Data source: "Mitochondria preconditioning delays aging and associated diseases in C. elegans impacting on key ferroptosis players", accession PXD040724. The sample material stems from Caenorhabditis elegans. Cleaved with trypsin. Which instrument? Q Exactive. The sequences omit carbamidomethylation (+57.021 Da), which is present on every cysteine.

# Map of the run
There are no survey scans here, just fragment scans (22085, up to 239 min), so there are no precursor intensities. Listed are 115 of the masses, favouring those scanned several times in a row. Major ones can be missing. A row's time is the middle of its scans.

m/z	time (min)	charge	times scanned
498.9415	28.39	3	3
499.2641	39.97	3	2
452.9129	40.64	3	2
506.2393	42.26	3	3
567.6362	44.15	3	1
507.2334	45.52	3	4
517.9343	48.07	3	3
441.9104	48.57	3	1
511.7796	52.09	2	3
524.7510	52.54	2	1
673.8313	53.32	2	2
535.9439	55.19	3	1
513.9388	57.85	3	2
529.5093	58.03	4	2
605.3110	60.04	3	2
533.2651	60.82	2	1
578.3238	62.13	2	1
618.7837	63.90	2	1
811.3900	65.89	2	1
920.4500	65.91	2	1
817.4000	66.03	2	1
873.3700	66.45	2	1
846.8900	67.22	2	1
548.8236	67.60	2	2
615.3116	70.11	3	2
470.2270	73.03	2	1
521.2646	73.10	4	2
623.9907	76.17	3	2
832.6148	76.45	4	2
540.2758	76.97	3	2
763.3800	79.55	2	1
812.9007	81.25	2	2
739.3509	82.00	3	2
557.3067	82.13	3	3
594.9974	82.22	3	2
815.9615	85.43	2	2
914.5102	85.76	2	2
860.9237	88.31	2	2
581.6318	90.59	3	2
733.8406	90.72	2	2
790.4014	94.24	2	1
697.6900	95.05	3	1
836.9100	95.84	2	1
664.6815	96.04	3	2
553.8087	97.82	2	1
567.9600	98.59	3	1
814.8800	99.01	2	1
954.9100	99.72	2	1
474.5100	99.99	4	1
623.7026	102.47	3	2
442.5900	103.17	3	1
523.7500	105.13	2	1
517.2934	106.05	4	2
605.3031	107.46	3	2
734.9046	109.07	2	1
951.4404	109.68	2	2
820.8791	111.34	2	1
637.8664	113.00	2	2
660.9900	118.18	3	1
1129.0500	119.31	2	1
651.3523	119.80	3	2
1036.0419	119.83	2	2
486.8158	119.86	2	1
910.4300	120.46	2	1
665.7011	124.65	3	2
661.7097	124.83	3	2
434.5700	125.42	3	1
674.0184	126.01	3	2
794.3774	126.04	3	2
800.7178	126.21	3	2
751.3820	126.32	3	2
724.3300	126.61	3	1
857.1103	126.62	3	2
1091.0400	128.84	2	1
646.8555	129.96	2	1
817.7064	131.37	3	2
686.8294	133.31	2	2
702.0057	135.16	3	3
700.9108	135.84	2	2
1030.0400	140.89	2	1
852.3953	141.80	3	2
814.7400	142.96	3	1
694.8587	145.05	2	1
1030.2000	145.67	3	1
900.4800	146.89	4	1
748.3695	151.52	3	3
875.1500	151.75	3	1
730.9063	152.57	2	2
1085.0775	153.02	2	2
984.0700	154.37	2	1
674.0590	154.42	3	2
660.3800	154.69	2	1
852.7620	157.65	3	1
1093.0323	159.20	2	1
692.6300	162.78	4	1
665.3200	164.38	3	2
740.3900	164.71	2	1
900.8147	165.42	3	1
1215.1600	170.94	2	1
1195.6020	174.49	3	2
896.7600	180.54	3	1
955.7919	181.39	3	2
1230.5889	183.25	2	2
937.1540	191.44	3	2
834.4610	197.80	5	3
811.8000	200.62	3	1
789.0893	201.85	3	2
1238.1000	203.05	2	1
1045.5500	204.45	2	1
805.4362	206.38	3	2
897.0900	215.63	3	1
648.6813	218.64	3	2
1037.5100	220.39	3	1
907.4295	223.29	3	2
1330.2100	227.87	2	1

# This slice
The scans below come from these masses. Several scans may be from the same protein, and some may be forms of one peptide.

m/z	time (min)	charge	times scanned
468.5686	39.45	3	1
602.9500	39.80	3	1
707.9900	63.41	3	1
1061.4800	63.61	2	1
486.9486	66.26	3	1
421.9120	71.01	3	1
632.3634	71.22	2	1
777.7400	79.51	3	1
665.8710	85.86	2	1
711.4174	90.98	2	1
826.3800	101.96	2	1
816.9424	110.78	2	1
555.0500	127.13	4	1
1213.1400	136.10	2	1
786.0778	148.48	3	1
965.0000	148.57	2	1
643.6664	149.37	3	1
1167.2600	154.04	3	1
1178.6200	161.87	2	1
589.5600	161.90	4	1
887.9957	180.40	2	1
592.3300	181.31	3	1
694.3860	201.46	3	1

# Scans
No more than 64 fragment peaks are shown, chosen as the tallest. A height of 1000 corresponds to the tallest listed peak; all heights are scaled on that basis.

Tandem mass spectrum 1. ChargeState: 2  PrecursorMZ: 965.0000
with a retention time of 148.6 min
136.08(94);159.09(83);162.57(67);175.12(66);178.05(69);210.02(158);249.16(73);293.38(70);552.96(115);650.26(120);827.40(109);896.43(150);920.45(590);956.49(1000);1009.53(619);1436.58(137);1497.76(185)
Match: QFRPLYDIPFMFQAR
Certainty: 90%
Explained peaks:
136.08(94) [Imm-Y];159.09(83) [?];162.57(67) [?];175.12(66) [y1];178.05(69) [?];210.02(158) [?];249.16(73) [?];293.38(70) [?];552.96(115) [?];650.26(120) [?];827.40(109) [?];896.43(150) [y7];920.45(590) [b7];956.49(1000) [p-17^2+];1009.53(619) [y8];1436.58(137) [?];1497.76(185) [y12]

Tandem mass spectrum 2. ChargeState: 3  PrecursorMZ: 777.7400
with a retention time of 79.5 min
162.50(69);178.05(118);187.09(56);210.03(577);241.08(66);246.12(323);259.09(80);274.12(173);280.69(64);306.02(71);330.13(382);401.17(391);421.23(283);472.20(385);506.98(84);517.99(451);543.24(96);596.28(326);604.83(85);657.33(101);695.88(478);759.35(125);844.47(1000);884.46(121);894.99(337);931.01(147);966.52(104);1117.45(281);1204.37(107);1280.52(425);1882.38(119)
Match: (+42.01)-TDAAAATPTVPPPAASSANPAVRR
Certainty: 90%
Explained peaks:
162.50(69) [?];178.05(118) [?];187.09(56) [?];210.03(577) [?];241.08(66) [b2-18];246.12(323) [?];259.09(80) [b2];274.12(173) [?];280.69(64) [?];306.02(71) [?];330.13(382) [b3];401.17(391) [b4];421.23(283) [?];472.20(385) [b5];506.98(84) [?];517.99(451) [?];543.24(96) [b6];596.28(326) [?];604.83(85) [?];657.33(101) [?];695.88(478) [y14^2+];759.35(125) [?];844.47(1000) [y17^2+];884.46(121) [?];894.99(337) [y18^2+];931.01(147) [?];966.52(104) [?];1117.45(281) [?];1204.37(107) [?];1280.52(425) [?];1882.38(119) [?]

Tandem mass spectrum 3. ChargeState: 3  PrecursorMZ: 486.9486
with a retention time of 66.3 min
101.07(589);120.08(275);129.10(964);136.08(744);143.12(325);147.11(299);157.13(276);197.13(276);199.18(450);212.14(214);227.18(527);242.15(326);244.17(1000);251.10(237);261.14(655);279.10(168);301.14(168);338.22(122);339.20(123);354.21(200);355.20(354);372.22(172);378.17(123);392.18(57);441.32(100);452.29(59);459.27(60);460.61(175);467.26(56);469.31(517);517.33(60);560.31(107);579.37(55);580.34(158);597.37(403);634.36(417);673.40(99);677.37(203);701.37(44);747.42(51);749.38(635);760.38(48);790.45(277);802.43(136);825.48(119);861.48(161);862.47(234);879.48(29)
Match: KVQIQIDYVQPK
Certainty: 99%
Explained peaks:
101.07(589) [Imm-Q];120.08(275) [?];129.10(964) [y1-18];136.08(744) [Imm-Y];143.12(325) [?];147.11(299) [y1];157.13(276) [?];197.13(276) [?];199.18(450) [?];212.14(214) [?];227.18(527) [?];242.15(326) [int(QI)];244.17(1000) [y2];251.10(237) [int(DY-28)];261.14(655) [?];279.10(168) [int(DY)];301.14(168) [?];338.22(122) [b3-18];339.20(123) [b3-17];354.21(200) [y3-18];355.20(354) [y3-17];372.22(172) [y3];378.17(123) [int(DYV)];392.18(57) [int(IDY)];441.32(100) [a4];452.29(59) [b4-17];459.27(60) [?];460.61(175) [?];467.26(56) [?];469.31(517) [b4];517.33(60) [?];560.31(107) [?];579.37(55) [b5-18];580.34(158) [b5-17];597.37(403) [b5];634.36(417) [y5];673.40(99) [?];677.37(203) [?];701.37(44) [?];747.42(51) [?];749.38(635) [y6];760.38(48) [?];790.45(277) [?];802.43(136) [?];825.48(119) [b7];861.48(161) [?];862.47(234) [y7];879.48(29) [?]

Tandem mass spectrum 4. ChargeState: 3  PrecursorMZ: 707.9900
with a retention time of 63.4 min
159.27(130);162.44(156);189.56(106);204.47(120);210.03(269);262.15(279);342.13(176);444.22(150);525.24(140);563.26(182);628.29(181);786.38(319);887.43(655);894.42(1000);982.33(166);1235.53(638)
Match: RPTDSASATPDEPYAWDSR
Certainty: 90%
Explained peaks:
159.27(130) [?];162.44(156) [?];189.56(106) [?];204.47(120) [?];210.03(269) [?];262.15(279) [y2];342.13(176) [int(PDE)];444.22(150) [b9^2+];525.24(140) [?];563.26(182) [y4];628.29(181) [?];786.38(319) [b8];887.43(655) [b9];894.42(1000) [y7];982.33(166) [?];1235.53(638) [y10]

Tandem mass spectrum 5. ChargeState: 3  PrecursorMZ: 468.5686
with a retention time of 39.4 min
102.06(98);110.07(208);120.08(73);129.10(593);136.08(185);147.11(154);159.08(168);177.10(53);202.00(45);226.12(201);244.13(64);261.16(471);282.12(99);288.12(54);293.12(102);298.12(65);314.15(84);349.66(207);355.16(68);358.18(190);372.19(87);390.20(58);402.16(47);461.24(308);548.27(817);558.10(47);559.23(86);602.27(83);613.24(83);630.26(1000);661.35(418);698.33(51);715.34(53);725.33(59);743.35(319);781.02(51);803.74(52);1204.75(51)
Match: SGHYNALLSAENK
Certainty: 99%
Explained peaks:
102.06(98) [Imm-E];110.07(208) [Imm-H];120.08(73) [?];129.10(593) [y1-18];136.08(185) [Imm-Y];147.11(154) [y1];159.08(168) [int(SA)];177.10(53) [?];202.00(45) [?];226.12(201) [?];244.13(64) [y2-17];261.16(471) [y2];282.12(99) [b3];288.12(54) [int(SAE)];293.12(102) [?];298.12(65) [?];314.15(84) [?];349.66(207) [?];355.16(68) [?];358.18(190) [?];372.19(87) [y3-18];390.20(58) [y3];402.16(47) [int(SAEN)];461.24(308) [y4];548.27(817) [y5];558.10(47) [?];559.23(86) [b5];602.27(83) [a6];613.24(83) [b6-17];630.26(1000) [b6];661.35(418) [y6];698.33(51) [?];715.34(53) [?];725.33(59) [b7-18];743.35(319) [b7];781.02(51) [?];803.74(52) [?];1204.75(51) [?]

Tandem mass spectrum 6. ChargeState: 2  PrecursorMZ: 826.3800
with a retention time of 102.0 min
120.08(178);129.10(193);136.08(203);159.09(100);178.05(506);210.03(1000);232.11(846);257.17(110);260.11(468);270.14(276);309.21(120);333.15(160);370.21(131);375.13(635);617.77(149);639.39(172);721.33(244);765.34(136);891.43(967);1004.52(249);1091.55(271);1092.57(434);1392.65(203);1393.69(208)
Match: CVDWSIGLCTGGAQK
Certainty: 90%
Explained peaks:
120.08(178) [?];129.10(193) [y1-18];136.08(203) [?];159.09(100) [Imm-W];178.05(506) [?];210.03(1000) [?];232.11(846) [a2];257.17(110) [?];260.11(468) [b2];270.14(276) [?];309.21(120) [?];333.15(160) [?];370.21(131) [?];375.13(635) [b3];617.77(149) [?];639.39(172) [?];721.33(244) [y7];765.34(136) [?];891.43(967) [y9];1004.52(249) [y10];1091.55(271) [y11];1092.57(434) [?];1392.65(203) [y13];1393.69(208) [?]

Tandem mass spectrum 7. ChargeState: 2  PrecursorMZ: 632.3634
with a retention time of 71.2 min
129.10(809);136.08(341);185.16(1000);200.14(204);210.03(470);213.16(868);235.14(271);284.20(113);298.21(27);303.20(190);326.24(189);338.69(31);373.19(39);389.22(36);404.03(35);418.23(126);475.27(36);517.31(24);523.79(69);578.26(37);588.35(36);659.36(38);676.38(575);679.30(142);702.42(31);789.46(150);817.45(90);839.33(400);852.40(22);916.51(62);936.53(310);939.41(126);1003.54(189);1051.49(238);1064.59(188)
Match: AKQFLPYLQR
Certainty: 90%
Explained peaks:
129.10(809) [?];136.08(341) [Imm-Y];185.16(1000) [?];200.14(204) [b2];210.03(470) [?];213.16(868) [?];235.14(271) [?];284.20(113) [?];298.21(27) [?];303.20(190) [?];326.24(189) [?];338.69(31) [y5^2+];373.19(39) [?];389.22(36) [int(QFL)];404.03(35) [?];418.23(126) [?];475.27(36) [b4];517.31(24) [int(KQFL)];523.79(69) [?];578.26(37) [?];588.35(36) [b5];659.36(38) [y5-17];676.38(575) [y5];679.30(142) [?];702.42(31) [?];789.46(150) [y6];817.45(90) [?];839.33(400) [?];852.40(22) [?];916.51(62) [?];936.53(310) [y7];939.41(126) [?];1003.54(189) [?];1051.49(238) [?];1064.59(188) [y8]

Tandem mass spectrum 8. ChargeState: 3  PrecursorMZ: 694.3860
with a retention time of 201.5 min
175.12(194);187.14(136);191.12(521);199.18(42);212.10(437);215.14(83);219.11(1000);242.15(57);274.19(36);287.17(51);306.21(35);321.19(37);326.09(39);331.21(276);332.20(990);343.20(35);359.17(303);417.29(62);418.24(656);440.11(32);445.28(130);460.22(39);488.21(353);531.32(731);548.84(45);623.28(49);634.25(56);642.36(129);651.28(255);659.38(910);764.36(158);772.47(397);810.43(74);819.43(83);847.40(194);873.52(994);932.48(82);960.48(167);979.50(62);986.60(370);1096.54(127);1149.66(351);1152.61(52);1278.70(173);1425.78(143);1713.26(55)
Match: AFLLPNFEYITLQLSGVR
Certainty: 99%
Explained peaks:
175.12(194) [y1];187.14(136) [int(IT-28)];191.12(521) [a2];199.18(42) [?];212.10(437) [int(PN)];215.14(83) [int(IT)];219.11(1000) [b2];242.15(57) [int(LQ)];274.19(36) [y2];287.17(51) [?];306.21(35) [?];321.19(37) [y6-18^2+];326.09(39) [?];331.21(276) [y3];332.20(990) [b3];343.20(35) [int(TLQ)];359.17(303) [int(PNF)];417.29(62) [a4];418.24(656) [y4];440.11(32) [?];445.28(130) [b4];460.22(39) [?];488.21(353) [int(PNFE)];531.32(731) [y5];548.84(45) [?];623.28(49) [?];634.25(56) [?];642.36(129) [y6-17];651.28(255) [?];659.38(910) [y6];764.36(158) [int(PNFEYI)];772.47(397) [y7];810.43(74) [y14-17^2+];819.43(83) [?];847.40(194) [?];873.52(994) [y8];932.48(82) [b8];960.48(167) [?];979.50(62) [?];986.60(370) [y9];1096.54(127) [?];1149.66(351) [y10];1152.61(52) [?];1278.70(173) [y11];1425.78(143) [y12];1713.26(55) [?]

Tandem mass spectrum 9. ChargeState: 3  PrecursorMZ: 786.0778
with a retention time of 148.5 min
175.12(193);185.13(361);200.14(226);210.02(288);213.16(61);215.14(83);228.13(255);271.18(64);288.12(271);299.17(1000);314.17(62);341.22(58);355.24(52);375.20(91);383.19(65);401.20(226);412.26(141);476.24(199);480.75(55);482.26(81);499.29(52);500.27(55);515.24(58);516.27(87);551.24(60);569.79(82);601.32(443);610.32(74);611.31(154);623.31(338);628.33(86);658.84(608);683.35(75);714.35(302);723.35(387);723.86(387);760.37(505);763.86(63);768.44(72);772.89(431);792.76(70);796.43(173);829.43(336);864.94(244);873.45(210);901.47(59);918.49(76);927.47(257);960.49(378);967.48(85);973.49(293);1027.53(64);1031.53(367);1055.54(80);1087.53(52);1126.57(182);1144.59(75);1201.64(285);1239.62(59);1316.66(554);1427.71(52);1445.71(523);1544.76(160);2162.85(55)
Match: AINLSEALVEN(+0.98)GLASLHFTAER
Certainty: 99%
Explained peaks:
175.12(193) [y1];185.13(361) [b2];200.14(226) [int(IN-28)];210.02(288) [?];213.16(61) [int(LV)];215.14(83) [?];228.13(255) [int(IN)];271.18(64) [a3];288.12(271) [int(SEA)];299.17(1000) [b3];314.17(62) [int(EAL)];341.22(58) [int(INL)];355.24(52) [?];375.20(91) [y3];383.19(65) [?];401.20(226) [int(LSEA)];412.26(141) [b4];476.24(199) [y4];480.75(55) [y8^2+];482.26(81) [b5-17];499.29(52) [b5];500.27(55) [?];515.24(58) [?];516.27(87) [y9^2+];551.24(60) [?];569.79(82) [?];601.32(443) [y11^2+];610.32(74) [b6-18];611.31(154) [b6-17];623.31(338) [y5];628.33(86) [b6];658.84(608) [y12^2+];683.35(75) [?];714.35(302) [y13-18^2+];723.35(387) [y13^2+];723.86(387) [y13^2+ 13C];760.37(505) [y6];763.86(63) [?];768.44(72) [?];772.89(431) [y14^2+];792.76(70) [?];796.43(173) [?];829.43(336) [y15^2+];864.94(244) [y16^2+];873.45(210) [y7];901.47(59) [?];918.49(76) [?];927.47(257) [?];960.49(378) [y8];967.48(85) [?];973.49(293) [?];1027.53(64) [?];1031.53(367) [y9];1055.54(80) [?];1087.53(52) [?];1126.57(182) [?];1144.59(75) [y10];1201.64(285) [y11];1239.62(59) [?];1316.66(554) [y12];1427.71(52) [y13-18];1445.71(523) [y13];1544.76(160) [y14];2162.85(55) [?]

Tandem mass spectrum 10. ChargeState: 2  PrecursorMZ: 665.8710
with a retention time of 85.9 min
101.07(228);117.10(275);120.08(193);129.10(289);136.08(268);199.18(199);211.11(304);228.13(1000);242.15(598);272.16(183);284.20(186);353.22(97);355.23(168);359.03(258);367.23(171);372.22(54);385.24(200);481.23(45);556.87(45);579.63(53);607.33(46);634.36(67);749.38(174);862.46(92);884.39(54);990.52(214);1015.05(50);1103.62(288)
Against scan 3, this peptide measures about 128.10 Da lighter. The peaks in common include scan 3's y3, y5, y6 and y7.
Match: VQIQIDYVQPK
Certainty: 99%
Explained peaks:
101.07(228) [Imm-Q];117.10(275) [?];120.08(193) [?];129.10(289) [y1-18];136.08(268) [Imm-Y];199.18(199) [?];211.11(304) [b2-17];228.13(1000) [b2];242.15(598) [int(QI)];272.16(183) [?];284.20(186) [?];353.22(97) [?];355.23(168) [int(IQI)];359.03(258) [?];367.23(171) [?];372.22(54) [y3];385.24(200) [?];481.23(45) [?];556.87(45) [?];579.63(53) [?];607.33(46) [y10-18^2+];634.36(67) [y5];749.38(174) [y6];862.46(92) [y7];884.39(54) [?];990.52(214) [y8];1015.05(50) [?];1103.62(288) [y9]

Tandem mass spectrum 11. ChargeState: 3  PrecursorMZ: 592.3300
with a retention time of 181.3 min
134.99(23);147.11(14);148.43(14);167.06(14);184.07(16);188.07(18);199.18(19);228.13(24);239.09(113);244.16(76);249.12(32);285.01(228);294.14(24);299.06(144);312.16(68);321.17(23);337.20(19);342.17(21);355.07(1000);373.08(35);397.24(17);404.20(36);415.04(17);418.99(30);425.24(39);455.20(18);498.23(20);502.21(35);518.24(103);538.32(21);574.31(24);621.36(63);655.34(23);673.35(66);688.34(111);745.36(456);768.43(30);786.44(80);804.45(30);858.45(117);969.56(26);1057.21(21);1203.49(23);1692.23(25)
Match: ETVLITFLLGGINCPK
Certainty: 99%
Explained peaks:
134.99(23) [?];147.11(14) [y1];148.43(14) [?];167.06(14) [?];184.07(16) [?];188.07(18) [?];199.18(19) [?];228.13(24) [int(LGG)];239.09(113) [?];244.16(76) [y2];249.12(32) [?];285.01(228) [?];294.14(24) [?];299.06(144) [?];312.16(68) [b3-18];321.17(23) [?];337.20(19) [?];342.17(21) [int(GGIN)];355.07(1000) [?];373.08(35) [?];397.24(17) [?];404.20(36) [y3];415.04(17) [?];418.99(30) [?];425.24(39) [b4-18];455.20(18) [?];498.23(20) [?];502.21(35) [?];518.24(103) [y4];538.32(21) [b5-18];574.31(24) [?];621.36(63) [?];655.34(23) [?];673.35(66) [?];688.34(111) [y6];745.36(456) [y7];768.43(30) [?];786.44(80) [b7-18];804.45(30) [b7];858.45(117) [y8];969.56(26) [?];1057.21(21) [?];1203.49(23) [?];1692.23(25) [?]

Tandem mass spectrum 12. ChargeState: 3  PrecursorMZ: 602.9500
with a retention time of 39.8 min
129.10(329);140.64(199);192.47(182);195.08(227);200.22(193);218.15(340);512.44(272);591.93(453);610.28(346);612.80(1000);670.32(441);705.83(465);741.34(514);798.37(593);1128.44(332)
Match: NPNAADSRAEAFSEEAK
Certainty: 90%
Explained peaks:
129.10(329) [y1-18];140.64(199) [?];192.47(182) [?];195.08(227) [b2-17];200.22(193) [?];218.15(340) [y2];512.44(272) [?];591.93(453) [?];610.28(346) [?];612.80(1000) [y11^2+];670.32(441) [y12^2+];705.83(465) [y13^2+];741.34(514) [y14^2+];798.37(593) [y15^2+];1128.44(332) [?]

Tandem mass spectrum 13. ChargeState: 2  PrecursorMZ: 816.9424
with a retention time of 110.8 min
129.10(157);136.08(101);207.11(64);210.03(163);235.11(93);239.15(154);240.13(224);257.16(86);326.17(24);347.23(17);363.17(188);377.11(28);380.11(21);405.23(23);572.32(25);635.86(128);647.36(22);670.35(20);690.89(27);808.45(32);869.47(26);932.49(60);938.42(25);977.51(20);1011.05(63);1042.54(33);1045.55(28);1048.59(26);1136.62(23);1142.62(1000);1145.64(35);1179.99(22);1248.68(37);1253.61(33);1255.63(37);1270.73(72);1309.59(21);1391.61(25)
Match: YAQKPIDAVIEMVR
Certainty: 99%
Explained peaks:
129.10(157) [?];136.08(101) [Imm-Y];207.11(64) [a2];210.03(163) [?];235.11(93) [b2];239.15(154) [?];240.13(224) [?];257.16(86) [y2-17];326.17(24) [int(PID)];347.23(17) [?];363.17(188) [b3];377.11(28) [?];380.11(21) [?];405.23(23) [y3];572.32(25) [?];635.86(128) [y11^2+];647.36(22) [?];670.35(20) [?];690.89(27) [y12-18^2+];808.45(32) [?];869.47(26) [?];932.49(60) [y8];938.42(25) [?];977.51(20) [?];1011.05(63) [?];1042.54(33) [?];1045.55(28) [?];1048.59(26) [?];1136.62(23) [?];1142.62(1000) [y10];1145.64(35) [?];1179.99(22) [?];1248.68(37) [?];1253.61(33) [?];1255.63(37) [?];1270.73(72) [y11];1309.59(21) [?];1391.61(25) [?]

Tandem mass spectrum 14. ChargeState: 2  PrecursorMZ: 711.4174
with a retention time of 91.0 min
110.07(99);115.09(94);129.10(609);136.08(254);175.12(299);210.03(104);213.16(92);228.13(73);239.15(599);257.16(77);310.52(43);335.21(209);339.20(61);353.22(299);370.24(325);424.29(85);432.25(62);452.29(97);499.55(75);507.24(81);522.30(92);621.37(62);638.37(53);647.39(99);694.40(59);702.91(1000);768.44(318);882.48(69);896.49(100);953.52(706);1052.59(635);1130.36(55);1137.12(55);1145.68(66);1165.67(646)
Match: QKLVGQFVTFVR
Certainty: 99%
Explained peaks:
110.07(99) [?];115.09(94) [?];129.10(609) [?];136.08(254) [?];175.12(299) [y1];210.03(104) [?];213.16(92) [int(LV)];228.13(73) [?];239.15(599) [b2-18];257.16(77) [b2];310.52(43) [?];335.21(209) [?];339.20(61) [?];353.22(299) [b3-17];370.24(325) [b3];424.29(85) [?];432.25(62) [?];452.29(97) [b4-17];499.55(75) [?];507.24(81) [?];522.30(92) [y4];621.37(62) [y5];638.37(53) [?];647.39(99) [y11^2+];694.40(59) [?];702.91(1000) [?];768.44(318) [y6];882.48(69) [?];896.49(100) [y7];953.52(706) [y8];1052.59(635) [y9];1130.36(55) [?];1137.12(55) [?];1145.68(66) [?];1165.67(646) [y10]

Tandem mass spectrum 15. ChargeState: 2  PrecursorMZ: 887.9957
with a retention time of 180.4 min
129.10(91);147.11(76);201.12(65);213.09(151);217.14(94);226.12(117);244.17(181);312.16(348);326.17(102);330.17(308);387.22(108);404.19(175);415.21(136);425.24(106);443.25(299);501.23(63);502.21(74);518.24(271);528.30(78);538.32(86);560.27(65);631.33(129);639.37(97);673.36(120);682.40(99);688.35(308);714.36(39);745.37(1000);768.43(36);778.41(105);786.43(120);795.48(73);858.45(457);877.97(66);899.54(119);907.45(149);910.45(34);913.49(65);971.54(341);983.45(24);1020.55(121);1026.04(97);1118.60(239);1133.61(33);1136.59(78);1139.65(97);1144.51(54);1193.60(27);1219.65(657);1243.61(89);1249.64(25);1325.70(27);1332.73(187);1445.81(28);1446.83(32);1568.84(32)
Same neutral mass as scan 11, at another charge. The peaks in common include scan 11's y1, y2, y3, y4, y6, y7 and y8.
Match: ETVLITFLLGGINCPK
Certainty: 99%
Explained peaks:
129.10(91) [y1-18];147.11(76) [y1];201.12(65) [int(TV)];213.09(151) [b2-18];217.14(94) [?];226.12(117) [?];244.17(181) [y2];312.16(348) [b3-18];326.17(102) [?];330.17(308) [b3];387.22(108) [?];404.19(175) [y3];415.21(136) [?];425.24(106) [b4-18];443.25(299) [b4];501.23(63) [?];502.21(74) [?];518.24(271) [y4];528.30(78) [?];538.32(86) [b5-18];560.27(65) [?];631.33(129) [?];639.37(97) [b6-18];673.36(120) [?];682.40(99) [?];688.35(308) [y6];714.36(39) [?];745.37(1000) [y7];768.43(36) [?];778.41(105) [?];786.43(120) [b7-18];795.48(73) [?];858.45(457) [y8];877.97(66) [?];899.54(119) [?];907.45(149) [?];910.45(34) [?];913.49(65) [?];971.54(341) [y9];983.45(24) [?];1020.55(121) [?];1026.04(97) [?];1118.60(239) [y10];1133.61(33) [?];1136.59(78) [?];1139.65(97) [?];1144.51(54) [?];1193.60(27) [?];1219.65(657) [y11];1243.61(89) [?];1249.64(25) [?];1325.70(27) [?];1332.73(187) [y12];1445.81(28) [y13];1446.83(32) [?];1568.84(32) [?]

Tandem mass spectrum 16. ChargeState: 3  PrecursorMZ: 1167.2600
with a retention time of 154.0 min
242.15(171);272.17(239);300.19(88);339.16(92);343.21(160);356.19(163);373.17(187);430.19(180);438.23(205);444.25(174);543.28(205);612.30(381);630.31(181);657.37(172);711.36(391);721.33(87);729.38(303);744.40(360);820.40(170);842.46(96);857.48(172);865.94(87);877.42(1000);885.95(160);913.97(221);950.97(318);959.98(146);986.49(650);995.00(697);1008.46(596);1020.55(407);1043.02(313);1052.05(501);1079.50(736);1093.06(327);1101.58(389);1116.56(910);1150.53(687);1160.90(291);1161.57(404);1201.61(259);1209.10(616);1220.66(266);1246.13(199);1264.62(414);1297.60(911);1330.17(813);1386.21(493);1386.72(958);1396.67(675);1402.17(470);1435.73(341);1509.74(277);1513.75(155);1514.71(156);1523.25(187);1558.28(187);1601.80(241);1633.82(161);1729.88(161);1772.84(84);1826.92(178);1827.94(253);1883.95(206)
Match: SVLSGDAVILQGQPHNGPPPEWTVYLSNVTAPR
Certainty: 90%
Explained peaks:
242.15(171) [?];272.17(239) [y2];300.19(88) [b3];339.16(92) [?];343.21(160) [y3];356.19(163) [?];373.17(187) [int(LSGD)];430.19(180) [?];438.23(205) [?];444.25(174) [y4];543.28(205) [?];612.30(381) [b7-18];630.31(181) [b7];657.37(172) [y6];711.36(391) [b8-18];721.33(87) [?];729.38(303) [b8];744.40(360) [y7];820.40(170) [?];842.46(96) [b9];857.48(172) [y8];865.94(87) [?];877.42(1000) [?];885.95(160) [b18^2+];913.97(221) [y16^2+];950.97(318) [?];959.98(146) [?];986.49(650) [?];995.00(697) [?];1008.46(596) [?];1020.55(407) [y9];1043.02(313) [?];1052.05(501) [?];1079.50(736) [?];1093.06(327) [?];1101.58(389) [?];1116.56(910) [y20^2+];1150.53(687) [?];1160.90(291) [?];1161.57(404) [?];1201.61(259) [?];1209.10(616) [y22^2+];1220.66(266) [y11];1246.13(199) [?];1264.62(414) [y23-17^2+];1297.60(911) [?];1330.17(813) [?];1386.21(493) [y25^2+];1386.72(958) [y25^2+ 13C];1396.67(675) [?];1402.17(470) [?];1435.73(341) [y26^2+];1509.74(277) [?];1513.75(155) [?];1514.71(156) [?];1523.25(187) [?];1558.28(187) [?];1601.80(241) [?];1633.82(161) [?];1729.88(161) [y15];1772.84(84) [?];1826.92(178) [y16];1827.94(253) [y16 13C];1883.95(206) [y17]

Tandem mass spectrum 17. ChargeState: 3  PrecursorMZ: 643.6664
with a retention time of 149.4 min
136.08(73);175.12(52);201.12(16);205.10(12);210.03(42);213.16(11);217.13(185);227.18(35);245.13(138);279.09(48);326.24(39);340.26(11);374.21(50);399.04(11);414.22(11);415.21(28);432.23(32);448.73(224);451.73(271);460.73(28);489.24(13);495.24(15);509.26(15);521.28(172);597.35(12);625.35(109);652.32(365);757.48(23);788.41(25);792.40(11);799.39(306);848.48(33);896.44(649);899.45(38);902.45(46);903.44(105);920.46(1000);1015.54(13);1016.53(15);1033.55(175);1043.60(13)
The same neutral mass as scan 1, at another charge. Recurring here: scan 1's b7, y1 and y7.
Match: QFRPLYDIPFMFQAR
Certainty: 99%
Explained peaks:
136.08(73) [Imm-Y];175.12(52) [y1];201.12(16) [?];205.10(12) [?];210.03(42) [?];213.16(11) [?];217.13(185) [int(PF-28)];227.18(35) [?];245.13(138) [int(PF)];279.09(48) [int(YD)];326.24(39) [?];340.26(11) [?];374.21(50) [y3];399.04(11) [?];414.22(11) [b3-18];415.21(28) [b3-17];432.23(32) [b3];448.73(224) [y7^2+];451.73(271) [b7-18^2+];460.73(28) [b7^2+];489.24(13) [int(PLYD)];495.24(15) [?];509.26(15) [?];521.28(172) [y4];597.35(12) [?];625.35(109) [b5-17];652.32(365) [y5];757.48(23) [?];788.41(25) [b6-17];792.40(11) [?];799.39(306) [y6];848.48(33) [?];896.44(649) [y7];899.45(38) [?];902.45(46) [b7-18];903.44(105) [b7-17];920.46(1000) [b7];1015.54(13) [b8-18];1016.53(15) [?];1033.55(175) [b8];1043.60(13) [?]

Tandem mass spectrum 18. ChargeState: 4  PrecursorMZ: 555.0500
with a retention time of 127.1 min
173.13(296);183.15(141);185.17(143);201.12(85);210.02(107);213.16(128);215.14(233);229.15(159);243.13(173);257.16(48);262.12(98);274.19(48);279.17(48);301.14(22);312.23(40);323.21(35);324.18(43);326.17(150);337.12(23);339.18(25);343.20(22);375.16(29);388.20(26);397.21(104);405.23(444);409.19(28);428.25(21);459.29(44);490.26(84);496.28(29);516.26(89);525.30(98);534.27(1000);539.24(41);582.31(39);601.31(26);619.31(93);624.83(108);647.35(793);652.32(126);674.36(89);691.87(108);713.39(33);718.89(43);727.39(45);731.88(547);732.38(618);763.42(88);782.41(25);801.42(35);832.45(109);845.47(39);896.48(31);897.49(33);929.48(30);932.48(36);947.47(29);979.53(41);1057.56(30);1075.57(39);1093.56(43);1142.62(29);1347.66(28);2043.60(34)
Compared with scan 13, the neutral mass is about 584.30 Da heavier. Shared peaks include that scan's y3, y8 and y10. Shifted by that mass: scan 13's b3 to 947.47 (b8 here).
Match: ELVDKYAQKPIDAVIEMVR
Certainty: 90%
Explained peaks:
173.13(296) [?];183.15(141) [?];185.17(143) [int(LV-28)];201.12(85) [?];210.02(107) [?];213.16(128) [int(LV)];215.14(233) [a2];229.15(159) [?];243.13(173) [b2];257.16(48) [y2-17];262.12(98) [?];274.19(48) [y2];279.17(48) [?];301.14(22) [?];312.23(40) [?];323.21(35) [?];324.18(43) [y5^2+];326.17(150) [int(PID)];337.12(23) [?];339.18(25) [?];343.20(22) [int(VDK)];375.16(29) [?];388.20(26) [y3-17];397.21(104) [int(PIDA)];405.23(444) [y3];409.19(28) [?];428.25(21) [?];459.29(44) [?];490.26(84) [?];496.28(29) [int(PIDAV)];516.26(89) [y4-18];525.30(98) [?];534.27(1000) [y4];539.24(41) [?];582.31(39) [?];601.31(26) [?];619.31(93) [?];624.83(108) [?];647.35(793) [y5];652.32(126) [?];674.36(89) [?];691.87(108) [b12-18^2+];713.39(33) [?];718.89(43) [?];727.39(45) [b13-18^2+];731.88(547) [?];732.38(618) [?];763.42(88) [?];782.41(25) [?];801.42(35) [b7-18];832.45(109) [?];845.47(39) [?];896.48(31) [?];897.49(33) [?];929.48(30) [b8-18];932.48(36) [y8];947.47(29) [b8];979.53(41) [y17-17^2+];1057.56(30) [b9-18];1075.57(39) [b9];1093.56(43) [?];1142.62(29) [y10];1347.66(28) [?];2043.60(34) [?]
Probable co-eluting peptide: CHAAVIPALLESLDR (3+), giving y4 = 490.26, b5 = 539.24, y5 = 619.31, b6 = 652.32, y7 = 845.47

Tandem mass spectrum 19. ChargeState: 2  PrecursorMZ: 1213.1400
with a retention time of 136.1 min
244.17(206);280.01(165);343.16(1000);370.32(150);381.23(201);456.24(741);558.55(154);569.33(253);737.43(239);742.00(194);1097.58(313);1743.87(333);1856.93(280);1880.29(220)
Match: DVQIILESTSNQNFVGSIVHPK
Certainty: 90%
Explained peaks:
244.17(206) [y2];280.01(165) [?];343.16(1000) [b3];370.32(150) [?];381.23(201) [y3];456.24(741) [b4];558.55(154) [?];569.33(253) [b5];737.43(239) [y7];742.00(194) [?];1097.58(313) [y20-17^2+];1743.87(333) [y16];1856.93(280) [y17];1880.29(220) [?]

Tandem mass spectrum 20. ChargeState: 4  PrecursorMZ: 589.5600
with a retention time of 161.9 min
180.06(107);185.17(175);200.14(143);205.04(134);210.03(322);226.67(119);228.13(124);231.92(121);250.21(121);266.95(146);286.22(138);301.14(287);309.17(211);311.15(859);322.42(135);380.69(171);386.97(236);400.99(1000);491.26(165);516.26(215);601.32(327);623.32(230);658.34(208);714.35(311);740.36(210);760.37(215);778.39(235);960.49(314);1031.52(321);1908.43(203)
Against scan 9, the neutral mass is about 1.00 Da lighter. Recurring here: scan 9's y5, y6, y8, y9, y9^2+ and y11^2+. Moved by the same mass, divided by the ion's charge: that scan's y12^2+ to 658.34.
Match: AINLSEALVENGLASLHFTAER
Certainty: 90%
Explained peaks:
180.06(107) [?];185.17(175) [?];200.14(143) [?];205.04(134) [?];210.03(322) [?];226.67(119) [?];228.13(124) [?];231.92(121) [?];250.21(121) [?];266.95(146) [?];286.22(138) [?];301.14(287) [?];309.17(211) [?];311.15(859) [?];322.42(135) [?];380.69(171) [y6^2+];386.97(236) [?];400.99(1000) [?];491.26(165) [?];516.26(215) [y9^2+];601.32(327) [y11^2+];623.32(230) [y5];658.34(208) [y12^2+];714.35(311) [y13-17^2+];740.36(210) [?];760.37(215) [y6];778.39(235) [?];960.49(314) [y8];1031.52(321) [y9];1908.43(203) [?]

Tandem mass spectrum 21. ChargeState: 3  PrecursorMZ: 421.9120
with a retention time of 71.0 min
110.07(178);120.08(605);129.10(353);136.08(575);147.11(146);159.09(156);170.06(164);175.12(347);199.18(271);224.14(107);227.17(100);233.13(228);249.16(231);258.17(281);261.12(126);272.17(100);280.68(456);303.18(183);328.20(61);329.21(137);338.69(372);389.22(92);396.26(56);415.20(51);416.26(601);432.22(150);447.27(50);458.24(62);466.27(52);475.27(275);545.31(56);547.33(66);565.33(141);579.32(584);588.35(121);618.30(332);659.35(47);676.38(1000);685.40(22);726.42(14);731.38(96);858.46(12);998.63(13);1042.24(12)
Same neutral mass as scan 7, at another charge and at about the same time. Recurring here: that scan's b4, b5, y5 and y5^2+.
Match: AKQFLPYLQR
Certainty: 98%
Explained peaks:
110.07(178) [?];120.08(605) [Imm-F];129.10(353) [?];136.08(575) [Imm-Y];147.11(146) [?];159.09(156) [?];170.06(164) [?];175.12(347) [y1];199.18(271) [?];224.14(107) [?];227.17(100) [?];233.13(228) [int(PY-28)];249.16(231) [?];258.17(281) [?];261.12(126) [int(PY)];272.17(100) [?];280.68(456) [?];303.18(183) [y2];328.20(61) [b3];329.21(137) [?];338.69(372) [y5^2+];389.22(92) [int(QFL)];396.26(56) [?];415.20(51) [?];416.26(601) [y3];432.22(150) [?];447.27(50) [a4];458.24(62) [b4-17];466.27(52) [?];475.27(275) [b4];545.31(56) [b9^2+];547.33(66) [?];565.33(141) [?];579.32(584) [y4];588.35(121) [b5];618.30(332) [?];659.35(47) [y5-17];676.38(1000) [y5];685.40(22) [b6];726.42(14) [?];731.38(96) [?];858.46(12) [?];998.63(13) [?];1042.24(12) [?]

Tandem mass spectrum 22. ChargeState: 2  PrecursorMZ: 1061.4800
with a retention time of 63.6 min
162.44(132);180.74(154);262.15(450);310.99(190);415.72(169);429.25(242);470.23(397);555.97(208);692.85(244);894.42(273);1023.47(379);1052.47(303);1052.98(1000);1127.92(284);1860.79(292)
Match: RPTDSASATPDEPYAWDSR
Certainty: 60%
Not ruled out: something else 40%
Explained peaks:
162.44(132) [?];180.74(154) [?];262.15(450) [y2];310.99(190) [?];415.72(169) [?];429.25(242) [?];470.23(397) [b4];555.97(208) [?];692.85(244) [?];894.42(273) [?];1023.47(379) [?];1052.47(303) [p-18^2+];1052.98(1000) [?];1127.92(284) [?];1860.79(292) [b17]

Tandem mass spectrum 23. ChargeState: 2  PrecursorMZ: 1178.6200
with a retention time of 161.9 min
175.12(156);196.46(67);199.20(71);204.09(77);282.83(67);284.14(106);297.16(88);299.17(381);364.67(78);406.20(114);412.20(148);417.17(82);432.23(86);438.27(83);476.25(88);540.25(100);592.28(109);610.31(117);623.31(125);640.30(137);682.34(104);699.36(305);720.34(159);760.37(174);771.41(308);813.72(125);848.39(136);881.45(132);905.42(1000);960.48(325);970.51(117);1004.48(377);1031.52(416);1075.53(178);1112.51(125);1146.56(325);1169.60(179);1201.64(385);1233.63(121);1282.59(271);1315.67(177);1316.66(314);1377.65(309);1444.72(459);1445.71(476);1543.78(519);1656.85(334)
Match: AINLSEALVENGLASLHFTAER picked at isotope +1
Certainty: 99%
Explained peaks:
175.12(156) [y1];196.46(67) [?];199.20(71) [?];204.09(77) [?];282.83(67) [?];284.14(106) [?];297.16(88) [?];299.17(381) [b3];364.67(78) [?];406.20(114) [?];412.20(148) [?];417.17(82) [?];432.23(86) [?];438.27(83) [?];476.25(88) [y4];540.25(100) [?];592.28(109) [?];610.31(117) [b6-18];623.31(125) [y5];640.30(137) [?];682.34(104) [b7-17];699.36(305) [b7];720.34(159) [?];760.37(174) [y6];771.41(308) [?];813.72(125) [?];848.39(136) [?];881.45(132) [?];905.42(1000) [?];960.48(325) [y8];970.51(117) [?];1004.48(377) [?];1031.52(416) [y9];1075.53(178) [?];1112.51(125) [?];1146.56(325) [?];1169.60(179) [p-17^2+];1201.64(385) [y11];1233.63(121) [?];1282.59(271) [?];1315.67(177) [y12];1316.66(314) [y12 13C];1377.65(309) [?];1444.72(459) [y13];1445.71(476) [y13 13C];1543.78(519) [y14];1656.85(334) [y15]

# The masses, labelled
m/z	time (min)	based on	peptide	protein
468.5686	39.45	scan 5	SGHYNALLSAENK	tsn-1
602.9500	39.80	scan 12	NPNAADSRAEAFSEEAK	tsn-1
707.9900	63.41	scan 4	RPTDSASATPDEPYAWDSR	tsn-1
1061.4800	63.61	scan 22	RPTDSASATPDEPYAWDSR (uncertain)	tsn-1, if the peptide is right
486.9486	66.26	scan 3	KVQIQIDYVQPK	tsn-1
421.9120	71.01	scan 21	AKQFLPYLQR	tsn-1
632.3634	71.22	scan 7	AKQFLPYLQR	tsn-1
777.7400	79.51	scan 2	(+42.01)-TDAAAATPTVPPPAASSANPAVRR	tsn-1
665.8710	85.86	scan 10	VQIQIDYVQPK	tsn-1
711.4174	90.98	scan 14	QKLVGQFVTFVR	tsn-1
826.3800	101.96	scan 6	CVDWSIGLCTGGAQK	tsn-1
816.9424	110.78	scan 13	YAQKPIDAVIEMVR	tsn-1
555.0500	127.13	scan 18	ELVDKYAQKPIDAVIEMVR	tsn-1
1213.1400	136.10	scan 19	DVQIILESTSNQNFVGSIVHPK	tsn-1
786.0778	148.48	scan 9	AINLSEALVEN(+0.98)GLASLHFTAER	tsn-1
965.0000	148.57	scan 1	QFRPLYDIPFMFQAR	tsn-1
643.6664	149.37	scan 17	QFRPLYDIPFMFQAR	tsn-1
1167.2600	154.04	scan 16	SVLSGDAVILQGQPHNGPPPEWTVYLSNVTAPR	tsn-1
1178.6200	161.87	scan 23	AINLSEALVENGLASLHFTAER picked at isotope +1	tsn-1
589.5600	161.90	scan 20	AINLSEALVENGLASLHFTAER	tsn-1
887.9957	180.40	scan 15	ETVLITFLLGGINCPK	tsn-1
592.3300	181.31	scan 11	ETVLITFLLGGINCPK	tsn-1
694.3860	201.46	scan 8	AFLLPNFEYITLQLSGVR	tsn-1

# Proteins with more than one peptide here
- Scans 1, 2, 3, 4, 5, 6, 7, 8, 9, 10, 11, 12, 13, 14, 15, 16, 17, 18, 19, 20, 21 and 23: 17 peptides of Staphylococcal nuclease domain-containing protein 1 (tsn-1, Q19328). These scans cover residues 2-25, 30-62, 66-84, 89-100, 185-203, 210-227, 233-249, 260-281, 296-310, 391-405, 416-427, 513-522, 546-561 and 623-657 of its 914 residues. Scan 22 may belong here too.